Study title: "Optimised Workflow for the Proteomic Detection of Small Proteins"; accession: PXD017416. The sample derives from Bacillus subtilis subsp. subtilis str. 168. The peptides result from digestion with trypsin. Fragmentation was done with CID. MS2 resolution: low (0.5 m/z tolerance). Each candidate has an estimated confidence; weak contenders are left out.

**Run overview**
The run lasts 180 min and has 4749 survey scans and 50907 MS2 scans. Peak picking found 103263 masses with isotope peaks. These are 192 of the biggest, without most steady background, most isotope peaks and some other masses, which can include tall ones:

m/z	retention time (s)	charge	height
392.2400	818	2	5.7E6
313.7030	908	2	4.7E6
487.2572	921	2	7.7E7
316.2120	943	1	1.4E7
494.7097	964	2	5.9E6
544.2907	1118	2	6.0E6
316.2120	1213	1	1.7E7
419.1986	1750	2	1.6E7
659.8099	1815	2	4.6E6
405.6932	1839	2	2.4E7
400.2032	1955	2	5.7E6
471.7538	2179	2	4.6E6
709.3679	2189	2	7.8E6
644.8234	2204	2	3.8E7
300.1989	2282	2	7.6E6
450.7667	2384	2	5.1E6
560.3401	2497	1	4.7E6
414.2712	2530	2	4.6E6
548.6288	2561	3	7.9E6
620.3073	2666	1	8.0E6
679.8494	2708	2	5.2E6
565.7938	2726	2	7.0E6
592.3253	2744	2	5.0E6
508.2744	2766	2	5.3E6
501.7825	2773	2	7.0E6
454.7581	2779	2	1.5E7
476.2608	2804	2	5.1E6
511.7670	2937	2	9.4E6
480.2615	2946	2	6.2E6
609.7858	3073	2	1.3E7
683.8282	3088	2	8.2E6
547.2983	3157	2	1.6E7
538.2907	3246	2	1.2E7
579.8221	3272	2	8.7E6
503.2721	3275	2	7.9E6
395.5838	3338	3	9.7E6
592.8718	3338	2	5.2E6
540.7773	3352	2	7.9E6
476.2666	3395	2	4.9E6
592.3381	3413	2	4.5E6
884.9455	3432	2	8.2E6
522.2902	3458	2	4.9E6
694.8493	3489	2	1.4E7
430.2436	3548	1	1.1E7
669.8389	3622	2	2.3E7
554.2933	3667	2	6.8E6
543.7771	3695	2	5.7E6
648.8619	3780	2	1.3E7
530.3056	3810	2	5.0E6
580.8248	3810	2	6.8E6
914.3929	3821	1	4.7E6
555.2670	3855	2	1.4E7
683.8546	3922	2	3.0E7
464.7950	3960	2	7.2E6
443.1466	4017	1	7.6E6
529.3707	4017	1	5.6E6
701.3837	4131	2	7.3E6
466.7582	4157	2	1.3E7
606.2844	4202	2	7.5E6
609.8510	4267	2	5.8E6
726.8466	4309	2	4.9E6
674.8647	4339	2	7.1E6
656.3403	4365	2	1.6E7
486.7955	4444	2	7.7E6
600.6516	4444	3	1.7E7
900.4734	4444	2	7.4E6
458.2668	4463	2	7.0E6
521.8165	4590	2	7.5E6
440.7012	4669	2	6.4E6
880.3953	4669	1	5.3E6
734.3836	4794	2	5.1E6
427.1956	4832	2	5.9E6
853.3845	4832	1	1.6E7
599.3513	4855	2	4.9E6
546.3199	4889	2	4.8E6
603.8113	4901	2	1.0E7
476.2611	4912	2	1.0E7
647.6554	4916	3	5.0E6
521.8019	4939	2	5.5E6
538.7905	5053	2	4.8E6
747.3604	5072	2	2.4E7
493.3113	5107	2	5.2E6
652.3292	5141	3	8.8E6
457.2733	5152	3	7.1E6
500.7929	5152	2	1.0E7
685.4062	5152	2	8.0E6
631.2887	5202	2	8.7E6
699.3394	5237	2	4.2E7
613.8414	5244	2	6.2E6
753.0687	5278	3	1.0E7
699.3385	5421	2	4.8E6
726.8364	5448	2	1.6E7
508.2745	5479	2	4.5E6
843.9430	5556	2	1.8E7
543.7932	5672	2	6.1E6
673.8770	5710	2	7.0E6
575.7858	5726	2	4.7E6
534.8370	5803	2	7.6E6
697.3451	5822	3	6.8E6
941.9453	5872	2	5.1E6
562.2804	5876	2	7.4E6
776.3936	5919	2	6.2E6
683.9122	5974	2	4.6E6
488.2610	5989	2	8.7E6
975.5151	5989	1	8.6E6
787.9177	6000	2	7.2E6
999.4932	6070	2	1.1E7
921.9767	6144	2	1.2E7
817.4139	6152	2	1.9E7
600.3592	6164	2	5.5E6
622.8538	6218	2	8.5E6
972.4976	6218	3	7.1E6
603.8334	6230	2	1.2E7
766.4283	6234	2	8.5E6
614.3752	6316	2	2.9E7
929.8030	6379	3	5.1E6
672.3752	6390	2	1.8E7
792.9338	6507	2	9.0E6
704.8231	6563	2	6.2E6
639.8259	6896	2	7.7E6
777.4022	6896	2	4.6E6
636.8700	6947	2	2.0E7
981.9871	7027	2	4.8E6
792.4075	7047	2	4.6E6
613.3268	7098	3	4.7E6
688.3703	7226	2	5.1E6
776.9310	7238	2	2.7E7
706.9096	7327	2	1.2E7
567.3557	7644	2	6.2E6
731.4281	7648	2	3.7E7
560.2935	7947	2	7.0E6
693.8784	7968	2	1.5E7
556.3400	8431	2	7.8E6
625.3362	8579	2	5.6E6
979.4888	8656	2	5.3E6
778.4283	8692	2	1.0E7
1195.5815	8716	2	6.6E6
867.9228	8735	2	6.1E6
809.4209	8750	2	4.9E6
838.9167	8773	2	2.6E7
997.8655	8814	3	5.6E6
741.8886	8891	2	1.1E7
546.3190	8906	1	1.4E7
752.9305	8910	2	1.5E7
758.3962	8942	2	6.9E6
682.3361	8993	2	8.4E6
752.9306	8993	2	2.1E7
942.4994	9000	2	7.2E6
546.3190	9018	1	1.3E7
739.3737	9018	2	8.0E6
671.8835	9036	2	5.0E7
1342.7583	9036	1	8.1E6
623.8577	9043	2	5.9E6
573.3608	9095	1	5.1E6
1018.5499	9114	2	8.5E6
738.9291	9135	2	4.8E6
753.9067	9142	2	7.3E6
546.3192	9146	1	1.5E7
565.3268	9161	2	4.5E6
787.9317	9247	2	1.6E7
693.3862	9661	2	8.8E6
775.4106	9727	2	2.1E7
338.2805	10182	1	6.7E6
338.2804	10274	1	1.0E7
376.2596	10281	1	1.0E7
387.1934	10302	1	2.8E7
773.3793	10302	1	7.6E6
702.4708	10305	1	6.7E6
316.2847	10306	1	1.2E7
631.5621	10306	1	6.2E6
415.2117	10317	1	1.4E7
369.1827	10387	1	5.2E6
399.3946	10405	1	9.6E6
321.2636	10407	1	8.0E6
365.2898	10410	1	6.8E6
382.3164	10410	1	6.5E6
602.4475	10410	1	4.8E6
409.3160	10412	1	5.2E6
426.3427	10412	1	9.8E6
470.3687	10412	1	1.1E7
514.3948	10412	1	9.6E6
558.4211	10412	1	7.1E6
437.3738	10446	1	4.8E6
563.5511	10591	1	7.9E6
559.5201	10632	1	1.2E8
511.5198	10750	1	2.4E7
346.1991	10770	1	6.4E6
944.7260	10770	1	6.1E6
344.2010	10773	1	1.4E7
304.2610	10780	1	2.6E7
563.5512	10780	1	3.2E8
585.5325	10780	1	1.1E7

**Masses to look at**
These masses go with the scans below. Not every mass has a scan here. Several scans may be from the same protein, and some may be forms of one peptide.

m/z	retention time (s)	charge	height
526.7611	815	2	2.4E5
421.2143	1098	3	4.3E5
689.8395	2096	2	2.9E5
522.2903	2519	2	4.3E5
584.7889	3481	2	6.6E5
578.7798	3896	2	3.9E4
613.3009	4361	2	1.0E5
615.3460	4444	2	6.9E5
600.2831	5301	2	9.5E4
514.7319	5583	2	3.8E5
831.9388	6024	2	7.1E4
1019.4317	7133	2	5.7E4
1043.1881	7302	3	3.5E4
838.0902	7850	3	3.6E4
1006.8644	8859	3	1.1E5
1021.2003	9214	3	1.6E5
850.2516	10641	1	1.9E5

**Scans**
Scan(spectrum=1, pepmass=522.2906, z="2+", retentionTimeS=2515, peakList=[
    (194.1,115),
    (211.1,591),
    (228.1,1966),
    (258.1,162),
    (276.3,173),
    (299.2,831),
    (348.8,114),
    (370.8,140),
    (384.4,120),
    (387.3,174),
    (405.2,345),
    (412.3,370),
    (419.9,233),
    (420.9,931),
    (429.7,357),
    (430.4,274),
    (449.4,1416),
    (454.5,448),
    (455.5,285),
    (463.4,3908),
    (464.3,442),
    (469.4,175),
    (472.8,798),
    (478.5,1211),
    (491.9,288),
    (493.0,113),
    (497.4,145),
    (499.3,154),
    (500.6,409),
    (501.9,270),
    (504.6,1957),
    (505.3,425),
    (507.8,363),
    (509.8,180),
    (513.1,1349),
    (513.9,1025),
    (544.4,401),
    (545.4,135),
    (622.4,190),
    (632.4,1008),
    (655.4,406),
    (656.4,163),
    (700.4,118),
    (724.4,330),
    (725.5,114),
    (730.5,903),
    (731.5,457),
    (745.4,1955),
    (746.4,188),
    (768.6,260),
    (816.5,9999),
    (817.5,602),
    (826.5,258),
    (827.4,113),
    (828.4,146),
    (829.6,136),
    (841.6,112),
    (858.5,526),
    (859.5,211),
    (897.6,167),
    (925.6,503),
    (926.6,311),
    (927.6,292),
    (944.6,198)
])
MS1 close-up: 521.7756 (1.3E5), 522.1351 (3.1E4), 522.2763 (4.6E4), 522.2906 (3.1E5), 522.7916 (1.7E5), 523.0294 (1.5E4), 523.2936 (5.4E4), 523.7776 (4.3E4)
Matched peaks: 405.2 y3; 632.4 y5; 745.4 y6; 816.5 y7; 472.8 y8²⁺; 228.1 b2; 299.2 b3; 412.3 b4; 211.1 b2-NH3; 513.1 p-H2O²⁺; 746.4 y6 iso1; 817.5 y7 iso1
Match: VQALNIEEK - almost certain

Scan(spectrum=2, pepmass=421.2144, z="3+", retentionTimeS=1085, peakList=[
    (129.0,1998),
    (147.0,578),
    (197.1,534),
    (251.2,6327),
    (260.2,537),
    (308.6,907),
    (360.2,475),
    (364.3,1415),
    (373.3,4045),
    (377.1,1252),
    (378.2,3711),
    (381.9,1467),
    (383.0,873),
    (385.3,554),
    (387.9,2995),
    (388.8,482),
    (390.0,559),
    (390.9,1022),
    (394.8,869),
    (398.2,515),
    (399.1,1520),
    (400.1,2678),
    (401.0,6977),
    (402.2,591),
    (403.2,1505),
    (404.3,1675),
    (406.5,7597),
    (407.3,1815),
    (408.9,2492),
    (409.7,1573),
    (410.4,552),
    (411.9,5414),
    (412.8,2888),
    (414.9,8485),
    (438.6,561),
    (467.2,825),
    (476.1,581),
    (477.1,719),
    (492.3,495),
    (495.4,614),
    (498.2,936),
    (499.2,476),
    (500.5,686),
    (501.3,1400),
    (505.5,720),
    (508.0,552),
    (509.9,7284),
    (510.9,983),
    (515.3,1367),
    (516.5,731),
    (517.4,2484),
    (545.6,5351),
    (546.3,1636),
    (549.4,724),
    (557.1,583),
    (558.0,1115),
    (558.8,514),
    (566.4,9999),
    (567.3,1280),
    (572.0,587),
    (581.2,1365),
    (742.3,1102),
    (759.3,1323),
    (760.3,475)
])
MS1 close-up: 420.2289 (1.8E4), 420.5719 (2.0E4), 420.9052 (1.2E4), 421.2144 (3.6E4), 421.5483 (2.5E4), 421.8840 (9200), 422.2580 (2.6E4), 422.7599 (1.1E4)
Matched peaks: 147.0 y1; 260.2 y2; 517.4 y4; 509.9 y8²⁺; 129.0 b2; 501.3 b5; 251.2 b5²⁺; 373.3 b7²⁺; 364.3 b7-H2O²⁺
Match: GADKEEDEKLK - almost certain

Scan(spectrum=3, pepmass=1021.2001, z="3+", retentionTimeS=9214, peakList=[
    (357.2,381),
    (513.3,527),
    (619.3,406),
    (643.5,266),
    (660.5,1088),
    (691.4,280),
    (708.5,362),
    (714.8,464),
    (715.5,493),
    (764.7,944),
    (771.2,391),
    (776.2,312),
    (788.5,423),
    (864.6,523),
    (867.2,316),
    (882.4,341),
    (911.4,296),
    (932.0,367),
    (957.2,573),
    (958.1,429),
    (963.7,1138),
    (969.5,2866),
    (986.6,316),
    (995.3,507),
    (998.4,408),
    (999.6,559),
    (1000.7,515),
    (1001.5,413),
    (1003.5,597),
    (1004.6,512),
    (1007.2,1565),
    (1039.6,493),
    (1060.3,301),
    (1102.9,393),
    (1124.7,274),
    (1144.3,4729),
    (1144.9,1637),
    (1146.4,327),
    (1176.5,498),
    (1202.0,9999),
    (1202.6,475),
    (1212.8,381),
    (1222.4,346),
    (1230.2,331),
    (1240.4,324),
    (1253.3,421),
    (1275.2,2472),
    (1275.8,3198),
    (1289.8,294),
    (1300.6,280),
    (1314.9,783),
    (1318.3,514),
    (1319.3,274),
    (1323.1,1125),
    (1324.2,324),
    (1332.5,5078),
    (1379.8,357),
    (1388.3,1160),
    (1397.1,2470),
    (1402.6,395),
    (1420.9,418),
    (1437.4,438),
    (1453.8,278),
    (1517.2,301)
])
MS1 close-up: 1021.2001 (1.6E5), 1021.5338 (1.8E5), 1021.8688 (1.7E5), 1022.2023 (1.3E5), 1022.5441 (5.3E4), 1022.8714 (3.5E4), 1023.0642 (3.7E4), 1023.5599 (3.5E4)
Matched peaks: 788.5 y8; 764.7 y14²⁺; 864.6 y16²⁺; 1144.3 y21²⁺; 1202.0 y22²⁺; 1275.2 y23²⁺; 1332.5 y24²⁺; 1397.1 y25²⁺; 969.5 y26³⁺; 513.3 b4; 660.5 b5; 1323.1 b23²⁺; 1007.2 b17-H2O²⁺
Match: (carb)-ILENFDPIYDATVVQRLQDAEAVTIGK - more likely than not

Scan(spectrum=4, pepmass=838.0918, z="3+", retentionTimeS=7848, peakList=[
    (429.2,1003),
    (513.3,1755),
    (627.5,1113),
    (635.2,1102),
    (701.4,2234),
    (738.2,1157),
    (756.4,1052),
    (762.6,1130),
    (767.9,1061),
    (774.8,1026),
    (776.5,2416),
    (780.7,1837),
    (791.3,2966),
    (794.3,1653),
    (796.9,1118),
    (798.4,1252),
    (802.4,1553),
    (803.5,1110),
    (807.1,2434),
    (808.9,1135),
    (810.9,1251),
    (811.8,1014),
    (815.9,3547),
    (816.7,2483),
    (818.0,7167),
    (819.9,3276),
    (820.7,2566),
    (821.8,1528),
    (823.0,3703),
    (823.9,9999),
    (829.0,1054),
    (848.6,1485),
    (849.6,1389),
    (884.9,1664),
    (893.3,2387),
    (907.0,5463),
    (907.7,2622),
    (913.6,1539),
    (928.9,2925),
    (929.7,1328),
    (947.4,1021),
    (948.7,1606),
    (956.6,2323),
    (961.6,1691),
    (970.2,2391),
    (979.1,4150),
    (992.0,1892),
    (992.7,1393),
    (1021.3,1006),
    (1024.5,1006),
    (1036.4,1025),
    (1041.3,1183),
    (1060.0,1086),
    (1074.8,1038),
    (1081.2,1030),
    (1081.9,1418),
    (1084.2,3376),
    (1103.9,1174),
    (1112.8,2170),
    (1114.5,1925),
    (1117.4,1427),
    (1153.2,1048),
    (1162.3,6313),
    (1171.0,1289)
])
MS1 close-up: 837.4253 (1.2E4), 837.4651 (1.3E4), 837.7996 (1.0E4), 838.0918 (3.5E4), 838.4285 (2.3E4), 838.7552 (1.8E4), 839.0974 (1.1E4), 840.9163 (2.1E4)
Matched peaks: 513.3 y5; 701.4 y7; 848.6 y8; 961.6 y9; 1074.8 y10; 956.6 y18²⁺; 776.5 b14²⁺; 823.9 b15-H2O²⁺
Match: (carb)-ELDEAVDGRSEHGLLFGMPIGVK - more likely than not

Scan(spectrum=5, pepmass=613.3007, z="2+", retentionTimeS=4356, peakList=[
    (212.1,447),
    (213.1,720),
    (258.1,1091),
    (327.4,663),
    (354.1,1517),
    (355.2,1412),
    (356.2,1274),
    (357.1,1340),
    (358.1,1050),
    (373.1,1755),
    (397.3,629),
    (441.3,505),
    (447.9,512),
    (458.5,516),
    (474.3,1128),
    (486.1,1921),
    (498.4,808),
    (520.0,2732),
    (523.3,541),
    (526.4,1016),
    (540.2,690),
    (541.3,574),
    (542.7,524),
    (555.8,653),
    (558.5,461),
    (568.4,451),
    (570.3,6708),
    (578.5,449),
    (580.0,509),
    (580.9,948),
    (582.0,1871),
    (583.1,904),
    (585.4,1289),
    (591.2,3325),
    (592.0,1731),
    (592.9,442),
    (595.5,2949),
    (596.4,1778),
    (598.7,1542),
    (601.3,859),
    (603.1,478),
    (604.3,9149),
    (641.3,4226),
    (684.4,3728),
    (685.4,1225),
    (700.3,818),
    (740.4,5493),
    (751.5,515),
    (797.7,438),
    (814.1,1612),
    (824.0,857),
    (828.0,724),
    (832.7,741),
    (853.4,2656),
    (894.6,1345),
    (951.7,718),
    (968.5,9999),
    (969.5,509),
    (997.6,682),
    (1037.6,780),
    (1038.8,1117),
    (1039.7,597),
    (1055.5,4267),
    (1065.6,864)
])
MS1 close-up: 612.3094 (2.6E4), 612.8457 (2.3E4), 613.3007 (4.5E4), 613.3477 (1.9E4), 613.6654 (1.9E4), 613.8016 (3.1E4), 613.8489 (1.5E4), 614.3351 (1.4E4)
Matched peaks: 397.3 y3; 526.4 y4; 641.3 y5; 740.4 y6; 853.4 y7; 968.5 y8; 1055.5 y9; 258.1 b2; 373.1 b3; 585.4 b5; 700.3 b6; 1037.6 y9-H2O; 604.3 p-H2O²⁺; 969.5 y8 iso1
Match: (cam)-ISDLVDESYK - more likely than not

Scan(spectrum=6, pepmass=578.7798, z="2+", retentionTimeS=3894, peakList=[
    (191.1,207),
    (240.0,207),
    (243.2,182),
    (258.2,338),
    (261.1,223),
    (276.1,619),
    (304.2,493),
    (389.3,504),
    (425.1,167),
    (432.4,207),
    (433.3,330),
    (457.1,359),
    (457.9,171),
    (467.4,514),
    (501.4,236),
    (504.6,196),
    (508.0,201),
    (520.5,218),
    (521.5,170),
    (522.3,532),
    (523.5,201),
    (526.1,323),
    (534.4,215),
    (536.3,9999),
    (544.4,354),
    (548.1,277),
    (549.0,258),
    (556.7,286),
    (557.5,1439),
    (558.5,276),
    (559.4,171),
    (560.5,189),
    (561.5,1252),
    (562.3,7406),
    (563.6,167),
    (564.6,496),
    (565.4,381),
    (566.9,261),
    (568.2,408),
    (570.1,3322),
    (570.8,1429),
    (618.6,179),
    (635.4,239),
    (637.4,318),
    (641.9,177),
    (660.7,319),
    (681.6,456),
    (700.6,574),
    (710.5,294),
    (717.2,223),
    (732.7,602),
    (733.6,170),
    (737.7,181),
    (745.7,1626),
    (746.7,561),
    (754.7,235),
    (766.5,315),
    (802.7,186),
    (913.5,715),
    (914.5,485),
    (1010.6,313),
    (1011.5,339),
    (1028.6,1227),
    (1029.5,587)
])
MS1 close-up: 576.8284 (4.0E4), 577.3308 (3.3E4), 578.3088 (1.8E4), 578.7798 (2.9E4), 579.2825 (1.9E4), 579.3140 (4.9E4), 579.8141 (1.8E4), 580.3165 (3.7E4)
Matched peaks: 276.1 y2; 522.3 y4; 637.4 y5; 766.5 y6; 913.5 y7; 1028.6 y8; 635.4 b5; 258.2 y2-H2O; 1011.5 y8-NH3; 570.1 p-H2O²⁺; 523.5 y4 iso1; 914.5 y7 iso1; 1029.5 y8 iso1
Match: KDFEDVFEK - highly likely

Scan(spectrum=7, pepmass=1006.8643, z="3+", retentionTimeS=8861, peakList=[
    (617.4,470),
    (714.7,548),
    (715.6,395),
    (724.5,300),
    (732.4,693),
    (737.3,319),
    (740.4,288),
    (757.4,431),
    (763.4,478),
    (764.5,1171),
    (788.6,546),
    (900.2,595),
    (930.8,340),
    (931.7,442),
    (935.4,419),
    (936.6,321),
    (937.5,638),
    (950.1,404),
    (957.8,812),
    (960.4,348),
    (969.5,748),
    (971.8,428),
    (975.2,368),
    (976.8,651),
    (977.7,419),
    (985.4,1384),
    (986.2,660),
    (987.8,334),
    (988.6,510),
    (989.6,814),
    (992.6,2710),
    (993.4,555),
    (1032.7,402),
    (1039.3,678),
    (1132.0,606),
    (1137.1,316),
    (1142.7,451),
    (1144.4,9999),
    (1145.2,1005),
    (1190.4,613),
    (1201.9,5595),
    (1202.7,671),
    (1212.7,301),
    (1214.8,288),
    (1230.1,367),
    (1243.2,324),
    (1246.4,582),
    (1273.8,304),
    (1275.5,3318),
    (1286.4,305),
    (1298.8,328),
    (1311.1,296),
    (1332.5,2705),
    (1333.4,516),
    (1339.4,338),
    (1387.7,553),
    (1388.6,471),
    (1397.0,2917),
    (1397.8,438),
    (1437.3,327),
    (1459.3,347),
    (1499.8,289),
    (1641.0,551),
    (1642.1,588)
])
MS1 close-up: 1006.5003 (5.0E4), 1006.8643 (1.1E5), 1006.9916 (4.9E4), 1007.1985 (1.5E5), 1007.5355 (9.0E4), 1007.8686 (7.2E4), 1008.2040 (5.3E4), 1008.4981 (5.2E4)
Matched peaks: 788.6 y8; 764.5 y14²⁺; 900.2 y17²⁺; 957.8 y18²⁺; 1039.3 y19²⁺; 1201.9 y22²⁺; 1275.5 y23²⁺; 1332.5 y24²⁺; 1397.0 y25²⁺; 617.4 b5; 732.4 b6; 985.4 b17-H2O²⁺; 1144.4 y21²⁺ or y11
Match: ILENFDPIYDATVVQRLQDAEAVTIGK - highly likely

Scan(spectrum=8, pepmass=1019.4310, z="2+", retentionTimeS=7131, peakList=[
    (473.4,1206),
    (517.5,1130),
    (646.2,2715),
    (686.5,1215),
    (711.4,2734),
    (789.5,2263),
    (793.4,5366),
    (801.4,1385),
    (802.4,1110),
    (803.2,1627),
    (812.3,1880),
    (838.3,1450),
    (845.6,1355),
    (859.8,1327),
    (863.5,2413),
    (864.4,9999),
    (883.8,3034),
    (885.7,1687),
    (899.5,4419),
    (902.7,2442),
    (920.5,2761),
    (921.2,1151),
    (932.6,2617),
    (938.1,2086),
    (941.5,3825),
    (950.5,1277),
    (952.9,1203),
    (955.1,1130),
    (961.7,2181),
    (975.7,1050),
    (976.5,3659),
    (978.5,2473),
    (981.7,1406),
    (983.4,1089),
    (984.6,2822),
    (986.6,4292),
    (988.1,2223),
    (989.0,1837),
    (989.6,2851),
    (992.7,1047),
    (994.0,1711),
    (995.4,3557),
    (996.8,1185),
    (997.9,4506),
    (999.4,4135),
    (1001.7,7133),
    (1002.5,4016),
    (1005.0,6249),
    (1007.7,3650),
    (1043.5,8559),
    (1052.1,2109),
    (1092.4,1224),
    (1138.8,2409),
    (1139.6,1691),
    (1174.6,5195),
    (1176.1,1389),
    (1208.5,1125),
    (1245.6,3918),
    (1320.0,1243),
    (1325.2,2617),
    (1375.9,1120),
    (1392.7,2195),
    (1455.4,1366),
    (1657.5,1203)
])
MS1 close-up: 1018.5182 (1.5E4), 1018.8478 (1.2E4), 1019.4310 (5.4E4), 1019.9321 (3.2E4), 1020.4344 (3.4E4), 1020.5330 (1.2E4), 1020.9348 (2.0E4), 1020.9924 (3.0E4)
Matched peaks: 711.4 y6; 812.3 y7; 899.5 y8; 986.6 y9; 1043.5 y10; 1174.6 y11; 1245.6 y12; 1392.7 y13; 941.5 y17²⁺; 646.2 b5; 793.4 b6; 864.4 b7; 995.4 b8; 978.5 b8-NH3; 1208.5 b11-H2O
Match: (carb)-LNMDEFAMGSSTENSAYK - highly likely

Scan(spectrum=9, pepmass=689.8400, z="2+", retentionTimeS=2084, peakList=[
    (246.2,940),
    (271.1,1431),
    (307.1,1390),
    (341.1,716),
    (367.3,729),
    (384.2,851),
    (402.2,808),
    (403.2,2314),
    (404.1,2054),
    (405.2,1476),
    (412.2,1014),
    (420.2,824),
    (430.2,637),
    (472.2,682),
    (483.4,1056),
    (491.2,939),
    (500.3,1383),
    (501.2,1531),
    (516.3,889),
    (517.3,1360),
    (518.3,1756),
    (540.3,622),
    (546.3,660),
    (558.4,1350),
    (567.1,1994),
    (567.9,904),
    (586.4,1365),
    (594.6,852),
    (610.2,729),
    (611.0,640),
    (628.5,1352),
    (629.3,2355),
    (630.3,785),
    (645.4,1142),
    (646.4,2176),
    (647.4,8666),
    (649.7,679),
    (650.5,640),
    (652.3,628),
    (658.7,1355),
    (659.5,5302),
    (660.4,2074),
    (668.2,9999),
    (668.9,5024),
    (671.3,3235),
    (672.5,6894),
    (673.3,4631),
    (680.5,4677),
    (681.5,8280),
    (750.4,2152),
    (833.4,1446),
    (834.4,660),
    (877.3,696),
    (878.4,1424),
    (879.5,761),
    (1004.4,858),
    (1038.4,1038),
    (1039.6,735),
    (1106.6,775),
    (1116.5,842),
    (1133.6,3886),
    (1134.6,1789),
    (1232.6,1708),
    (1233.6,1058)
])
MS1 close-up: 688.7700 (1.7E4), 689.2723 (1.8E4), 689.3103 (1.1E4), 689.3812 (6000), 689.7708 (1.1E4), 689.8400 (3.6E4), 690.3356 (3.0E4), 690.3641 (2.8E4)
Matched peaks: 246.2 y2; 546.3 y5; 750.4 y7; 1106.6 y10; 500.3 b4; 629.3 b5; 833.4 b7; 1004.4 b9; 1133.6 b10; 1232.6 b11; 412.2 b3-NH3; 483.4 b4-NH3; 668.2 b6-H2O; 1116.5 b10-NH3; 680.5 p-H2O²⁺; 630.3 b5 iso1; 834.4 b7 iso1; 1134.6 b10 iso1; 1233.6 b11 iso1
Match: (carb)-QTRAEGFGNEVK - highly likely

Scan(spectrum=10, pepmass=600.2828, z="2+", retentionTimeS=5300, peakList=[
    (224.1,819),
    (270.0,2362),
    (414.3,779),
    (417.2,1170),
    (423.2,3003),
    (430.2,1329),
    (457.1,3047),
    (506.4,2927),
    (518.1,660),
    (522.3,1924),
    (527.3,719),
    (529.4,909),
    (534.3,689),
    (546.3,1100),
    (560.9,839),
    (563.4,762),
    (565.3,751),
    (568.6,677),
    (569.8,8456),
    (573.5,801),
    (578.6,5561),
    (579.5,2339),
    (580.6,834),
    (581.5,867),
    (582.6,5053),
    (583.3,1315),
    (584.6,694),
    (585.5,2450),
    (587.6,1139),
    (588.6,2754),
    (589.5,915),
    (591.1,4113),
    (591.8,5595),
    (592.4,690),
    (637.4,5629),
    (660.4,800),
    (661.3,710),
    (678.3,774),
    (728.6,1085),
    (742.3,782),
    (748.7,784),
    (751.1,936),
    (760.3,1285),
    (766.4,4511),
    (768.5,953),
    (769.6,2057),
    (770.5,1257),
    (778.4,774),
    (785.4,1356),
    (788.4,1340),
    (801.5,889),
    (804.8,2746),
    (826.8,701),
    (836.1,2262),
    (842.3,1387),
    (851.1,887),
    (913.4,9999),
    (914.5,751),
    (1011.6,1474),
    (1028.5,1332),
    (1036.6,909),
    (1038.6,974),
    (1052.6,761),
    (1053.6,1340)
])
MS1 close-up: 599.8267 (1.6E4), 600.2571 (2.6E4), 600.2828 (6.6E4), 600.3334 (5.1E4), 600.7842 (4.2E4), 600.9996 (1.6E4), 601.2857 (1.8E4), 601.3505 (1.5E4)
Relative to scan 6, the neutral mass is about 43.01 Da heavier. Recurring here: scan 6's y4, y5, y6, y7 and y8. Moved by the same mass: that scan's b5 to 678.3.
Matched peaks: 423.2 y3; 522.3 y4; 637.4 y5; 766.4 y6; 913.4 y7; 457.1 y7²⁺; 1028.5 y8; 563.4 b4; 678.3 b5; 1053.6 b8; 527.3 b8²⁺; 270.0 b2-NH3; 417.2 b3-NH3; 546.3 b4-NH3; 760.3 b6-NH3; 591.1 p-H2O²⁺; 914.5 y7 iso1
Match: (carb)-KDFEDVFEK - more likely than not / K(carb)DFEDVFEK - less likely
Same sequence; the site is what is uncertain.

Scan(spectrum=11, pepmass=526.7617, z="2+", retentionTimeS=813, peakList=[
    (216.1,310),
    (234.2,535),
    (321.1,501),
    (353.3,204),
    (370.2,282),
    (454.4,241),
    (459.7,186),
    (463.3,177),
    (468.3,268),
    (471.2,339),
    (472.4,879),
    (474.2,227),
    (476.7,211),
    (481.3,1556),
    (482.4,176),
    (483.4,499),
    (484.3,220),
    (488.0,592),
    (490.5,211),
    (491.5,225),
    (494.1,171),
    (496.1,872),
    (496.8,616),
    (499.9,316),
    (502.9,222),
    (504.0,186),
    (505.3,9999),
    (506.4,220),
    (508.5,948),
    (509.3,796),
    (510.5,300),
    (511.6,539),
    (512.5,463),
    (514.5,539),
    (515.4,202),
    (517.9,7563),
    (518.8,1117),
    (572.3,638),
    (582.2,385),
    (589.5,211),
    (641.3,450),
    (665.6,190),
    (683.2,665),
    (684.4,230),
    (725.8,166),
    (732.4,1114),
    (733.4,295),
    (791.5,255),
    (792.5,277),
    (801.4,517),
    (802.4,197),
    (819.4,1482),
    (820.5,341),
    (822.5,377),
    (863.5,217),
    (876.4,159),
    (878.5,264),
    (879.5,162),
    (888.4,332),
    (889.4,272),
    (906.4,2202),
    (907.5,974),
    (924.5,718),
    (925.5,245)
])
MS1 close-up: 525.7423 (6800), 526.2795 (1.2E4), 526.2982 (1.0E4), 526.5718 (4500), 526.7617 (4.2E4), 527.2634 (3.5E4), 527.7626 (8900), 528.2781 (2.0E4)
Matched peaks: 234.2 y2; 321.1 y3; 481.3 y4; 582.2 y5; 683.2 y6; 370.2 b3; 471.2 b4; 572.3 b5; 732.4 b6; 819.4 b7; 906.4 b8; 463.3 y4-H2O; 353.3 b3-NH3; 801.4 b7-H2O; 888.4 b8-H2O; 517.9 p-H2O²⁺; 482.4 y4 iso1; 684.4 y6 iso1; 733.4 b6 iso1; 820.5 b7 iso1; 907.5 b8 iso1
Match: (carb)-GLRTTC(cam)SSK - highly likely

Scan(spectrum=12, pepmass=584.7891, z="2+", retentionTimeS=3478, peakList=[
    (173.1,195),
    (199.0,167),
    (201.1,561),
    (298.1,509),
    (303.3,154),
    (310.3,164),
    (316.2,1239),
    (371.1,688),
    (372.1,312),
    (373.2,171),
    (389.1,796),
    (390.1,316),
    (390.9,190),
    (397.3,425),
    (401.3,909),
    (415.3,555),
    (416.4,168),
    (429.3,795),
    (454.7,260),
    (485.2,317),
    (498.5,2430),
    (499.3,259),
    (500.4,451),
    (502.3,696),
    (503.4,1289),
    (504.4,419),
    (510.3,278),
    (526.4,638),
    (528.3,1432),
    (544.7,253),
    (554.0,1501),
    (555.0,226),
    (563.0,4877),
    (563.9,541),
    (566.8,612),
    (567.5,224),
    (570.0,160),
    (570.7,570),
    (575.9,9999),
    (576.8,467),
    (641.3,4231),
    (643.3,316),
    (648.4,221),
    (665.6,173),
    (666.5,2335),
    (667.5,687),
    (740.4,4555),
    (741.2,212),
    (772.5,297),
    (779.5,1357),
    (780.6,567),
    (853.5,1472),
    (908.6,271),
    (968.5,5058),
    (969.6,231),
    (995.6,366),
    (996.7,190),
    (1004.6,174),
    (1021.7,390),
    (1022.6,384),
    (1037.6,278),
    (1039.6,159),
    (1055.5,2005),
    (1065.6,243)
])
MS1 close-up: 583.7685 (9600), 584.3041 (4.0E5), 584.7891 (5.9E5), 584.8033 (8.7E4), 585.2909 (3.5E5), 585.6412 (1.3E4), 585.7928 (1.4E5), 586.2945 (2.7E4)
Matched peaks: 310.3 y2; 397.3 y3; 526.4 y4; 641.3 y5; 740.4 y6; 853.5 y7; 968.5 y8; 1055.5 y9; 201.1 b2; 316.2 b3; 429.3 b4; 528.3 b5; 643.3 b6; 772.5 b7; 298.1 b3-H2O; 510.3 b5-H2O; 401.3 a4; 500.4 a5; 575.9 p-H2O²⁺; 741.2 y6 iso1; 969.6 y8 iso1
Match: ISDLVDESYK - almost certain

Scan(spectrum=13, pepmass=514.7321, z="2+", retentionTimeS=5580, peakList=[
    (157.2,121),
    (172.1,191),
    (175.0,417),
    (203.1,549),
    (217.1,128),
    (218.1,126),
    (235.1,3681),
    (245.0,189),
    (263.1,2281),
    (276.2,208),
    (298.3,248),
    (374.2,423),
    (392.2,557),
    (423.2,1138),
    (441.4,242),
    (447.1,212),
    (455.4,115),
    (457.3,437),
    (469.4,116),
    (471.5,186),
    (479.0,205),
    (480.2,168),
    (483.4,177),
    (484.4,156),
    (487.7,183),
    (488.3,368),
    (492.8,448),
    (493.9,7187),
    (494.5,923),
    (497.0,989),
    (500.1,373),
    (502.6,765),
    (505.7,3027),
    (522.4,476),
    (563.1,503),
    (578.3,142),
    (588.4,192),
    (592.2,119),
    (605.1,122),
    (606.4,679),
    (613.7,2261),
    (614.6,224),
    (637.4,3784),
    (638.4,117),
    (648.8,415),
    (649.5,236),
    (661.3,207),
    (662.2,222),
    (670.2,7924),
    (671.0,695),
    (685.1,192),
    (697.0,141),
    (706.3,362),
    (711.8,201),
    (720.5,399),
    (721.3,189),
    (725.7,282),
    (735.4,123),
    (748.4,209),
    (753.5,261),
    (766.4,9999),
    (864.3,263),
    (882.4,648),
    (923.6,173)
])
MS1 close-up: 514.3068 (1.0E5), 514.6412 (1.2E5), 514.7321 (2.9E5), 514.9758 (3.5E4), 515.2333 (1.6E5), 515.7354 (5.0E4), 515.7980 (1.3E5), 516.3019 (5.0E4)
Against scan 6, the neutral mass is about 128.10 Da lighter. Recurring here: that scan's y2, y4, y5 and y6.
Matched peaks: 276.2 y2; 423.2 y3; 522.4 y4; 637.4 y5; 766.4 y6; 457.3 y7²⁺; 263.1 b2; 392.2 b3; 606.4 b5; 753.5 b6; 882.4 b7; 748.4 y6-H2O; 374.2 b3-H2O; 864.3 b7-H2O; 235.1 a2; 505.7 p-H2O²⁺; 638.4 y5 iso1
Match: DFEDVFEK - almost certain

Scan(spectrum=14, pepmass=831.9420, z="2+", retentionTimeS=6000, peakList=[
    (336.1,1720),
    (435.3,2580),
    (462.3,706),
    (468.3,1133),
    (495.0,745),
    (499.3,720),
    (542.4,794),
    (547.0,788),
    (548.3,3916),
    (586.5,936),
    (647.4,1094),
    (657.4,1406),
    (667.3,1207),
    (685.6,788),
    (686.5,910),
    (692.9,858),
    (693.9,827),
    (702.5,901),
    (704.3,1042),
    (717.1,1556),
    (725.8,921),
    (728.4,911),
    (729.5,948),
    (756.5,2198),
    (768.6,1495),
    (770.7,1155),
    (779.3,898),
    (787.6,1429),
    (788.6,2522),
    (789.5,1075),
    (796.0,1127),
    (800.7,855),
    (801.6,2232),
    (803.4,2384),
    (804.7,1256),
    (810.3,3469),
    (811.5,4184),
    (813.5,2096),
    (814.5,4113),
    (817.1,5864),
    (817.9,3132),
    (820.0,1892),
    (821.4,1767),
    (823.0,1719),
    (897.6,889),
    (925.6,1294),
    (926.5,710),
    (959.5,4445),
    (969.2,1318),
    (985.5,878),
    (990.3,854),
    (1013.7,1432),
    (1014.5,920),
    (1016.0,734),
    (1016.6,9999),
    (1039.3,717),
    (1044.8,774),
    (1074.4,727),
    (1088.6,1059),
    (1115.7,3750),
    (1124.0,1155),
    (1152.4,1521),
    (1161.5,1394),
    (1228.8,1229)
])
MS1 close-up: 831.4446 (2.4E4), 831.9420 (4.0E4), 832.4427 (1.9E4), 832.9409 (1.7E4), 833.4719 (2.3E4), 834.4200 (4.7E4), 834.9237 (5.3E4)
Matched peaks: 462.3 y4; 959.5 y9; 1016.6 y10; 1115.7 y11; 1228.8 y12; 336.1 b2; 435.3 b3; 548.3 b4; 647.4 b5; 704.3 b6; 801.6 b7; 686.5 b6-H2O; 985.5 b9-H2O; 823.0 p-H2O²⁺
Match: (cam)-YDVIVGPTTPTPAFK - more likely than not

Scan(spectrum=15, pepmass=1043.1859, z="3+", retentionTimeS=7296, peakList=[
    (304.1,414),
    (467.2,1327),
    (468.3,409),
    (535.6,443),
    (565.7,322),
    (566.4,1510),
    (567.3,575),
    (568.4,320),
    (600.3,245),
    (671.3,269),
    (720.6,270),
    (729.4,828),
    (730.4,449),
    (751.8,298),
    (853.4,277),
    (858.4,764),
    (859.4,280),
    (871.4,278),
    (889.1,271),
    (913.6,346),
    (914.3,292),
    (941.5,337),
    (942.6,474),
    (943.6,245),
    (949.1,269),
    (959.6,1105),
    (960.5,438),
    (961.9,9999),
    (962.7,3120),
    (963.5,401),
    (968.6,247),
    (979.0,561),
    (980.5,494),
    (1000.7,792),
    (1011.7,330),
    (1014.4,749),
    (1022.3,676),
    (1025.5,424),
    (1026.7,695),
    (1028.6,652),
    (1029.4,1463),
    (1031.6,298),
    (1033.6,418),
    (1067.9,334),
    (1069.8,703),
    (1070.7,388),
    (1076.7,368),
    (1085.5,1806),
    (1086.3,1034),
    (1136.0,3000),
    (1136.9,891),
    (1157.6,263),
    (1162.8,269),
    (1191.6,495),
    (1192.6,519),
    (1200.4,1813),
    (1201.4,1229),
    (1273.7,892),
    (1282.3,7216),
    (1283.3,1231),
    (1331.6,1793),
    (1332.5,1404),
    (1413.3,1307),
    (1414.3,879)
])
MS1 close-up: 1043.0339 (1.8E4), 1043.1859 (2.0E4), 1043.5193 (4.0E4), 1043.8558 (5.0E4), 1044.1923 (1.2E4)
Matched peaks: 1069.8 y9; 535.6 y9²⁺; 720.6 y12²⁺; 961.9 y16²⁺; 1085.5 y18²⁺; 1136.0 y19²⁺; 1200.4 y20²⁺; 1331.6 y22²⁺; 304.1 b2; 467.2 b3; 566.4 b4; 729.4 b5; 858.4 b6; 959.6 b7; 941.5 b7-H2O; 1028.6 b8-H2O; 468.3 b3 iso1; 567.3 b4 iso1; 859.4 b6 iso1; 960.5 b7 iso1; 1070.7 y9 iso1
Match: (carb)-FIYVYETSC(cam)PPC(cam)QEIKPELNEVIKK - about even

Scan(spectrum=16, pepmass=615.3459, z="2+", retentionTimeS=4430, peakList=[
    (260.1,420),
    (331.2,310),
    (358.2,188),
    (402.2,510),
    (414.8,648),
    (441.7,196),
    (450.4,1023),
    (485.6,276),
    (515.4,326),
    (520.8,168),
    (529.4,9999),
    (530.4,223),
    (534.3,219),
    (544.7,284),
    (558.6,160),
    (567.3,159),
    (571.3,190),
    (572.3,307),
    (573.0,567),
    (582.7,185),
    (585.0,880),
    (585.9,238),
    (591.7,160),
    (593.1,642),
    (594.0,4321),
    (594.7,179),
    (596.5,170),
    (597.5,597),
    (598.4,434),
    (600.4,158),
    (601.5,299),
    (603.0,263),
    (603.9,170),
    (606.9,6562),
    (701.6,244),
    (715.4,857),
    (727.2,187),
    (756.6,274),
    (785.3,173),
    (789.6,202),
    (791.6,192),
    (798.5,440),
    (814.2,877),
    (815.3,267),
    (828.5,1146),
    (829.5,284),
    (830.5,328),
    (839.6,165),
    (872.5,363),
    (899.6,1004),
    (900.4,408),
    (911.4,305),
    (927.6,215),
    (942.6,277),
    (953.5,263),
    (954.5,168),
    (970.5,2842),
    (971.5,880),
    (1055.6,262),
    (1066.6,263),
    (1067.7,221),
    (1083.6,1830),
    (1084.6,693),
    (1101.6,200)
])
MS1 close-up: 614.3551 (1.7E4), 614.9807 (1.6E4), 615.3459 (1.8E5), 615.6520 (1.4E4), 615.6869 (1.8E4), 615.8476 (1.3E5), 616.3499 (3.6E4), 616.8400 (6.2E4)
Matched peaks: 260.1 y2; 331.2 y3; 402.2 y4; 515.4 y5; 701.6 y7; 830.5 y8; 715.4 b6; 828.5 b7; 899.6 b8; 450.4 b8²⁺; 970.5 b9; 1083.6 b10; 597.5 y6-NH3; 953.5 b9-NH3; 1066.6 b10-NH3; 1055.6 a10; 529.4 y10²⁺ or b4; 829.5 b7 iso1; 900.4 b8 iso1; 954.5 b9-NH3 iso1; 971.5 b9 iso1; 1067.7 b10-NH3 iso1; 1084.6 b10 iso1
Match: (carb)-EARESVLAALK - highly likely

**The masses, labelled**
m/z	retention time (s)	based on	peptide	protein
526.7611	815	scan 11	(carb)-GLRTTC(cam)SSK	gatA
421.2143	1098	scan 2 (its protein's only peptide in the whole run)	GADKEEDEKLK	trpE (rests on one peptide)
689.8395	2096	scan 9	(carb)-QTRAEGFGNEVK	gatA
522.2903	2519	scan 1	VQALNIEEK	bdbA
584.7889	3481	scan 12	ISDLVDESYK	gatA
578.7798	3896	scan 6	KDFEDVFEK	gatA
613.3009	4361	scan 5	(cam)-ISDLVDESYK (uncertain)	gatA, if the peptide is right
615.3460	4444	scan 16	(carb)-EARESVLAALK	gatA
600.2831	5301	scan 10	(carb)-KDFEDVFEK (site uncertain)	gatA
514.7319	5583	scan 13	DFEDVFEK	gatA
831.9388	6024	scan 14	(cam)-YDVIVGPTTPTPAFK (uncertain)	gatA, if the peptide is right
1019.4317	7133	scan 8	(carb)-LNMDEFAMGSSTENSAYK	gatA
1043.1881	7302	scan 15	(carb)-FIYVYETSC(cam)PPC(cam)QEIKPELNEVIKK (only a guess)	bdbA, if the peptide is right
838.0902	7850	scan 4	(carb)-ELDEAVDGRSEHGLLFGMPIGVK (uncertain)	gatA, if the peptide is right
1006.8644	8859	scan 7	ILENFDPIYDATVVQRLQDAEAVTIGK	gatA
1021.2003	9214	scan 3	(carb)-ILENFDPIYDATVVQRLQDAEAVTIGK (uncertain)	gatA, if the peptide is right
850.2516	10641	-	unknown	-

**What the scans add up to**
- Scans 6, 7, 8, 9, 10, 11, 12, 13 and 16: 8 peptides of Glutamyl-tRNA(Gln) amidotransferase subunit A (gatA, O06491). These scans cover residues 22-31, 86-139, 275-285, 345-356 and 387-395 of its 485 residues. Scans 3, 4, 5 and 14 may belong here too.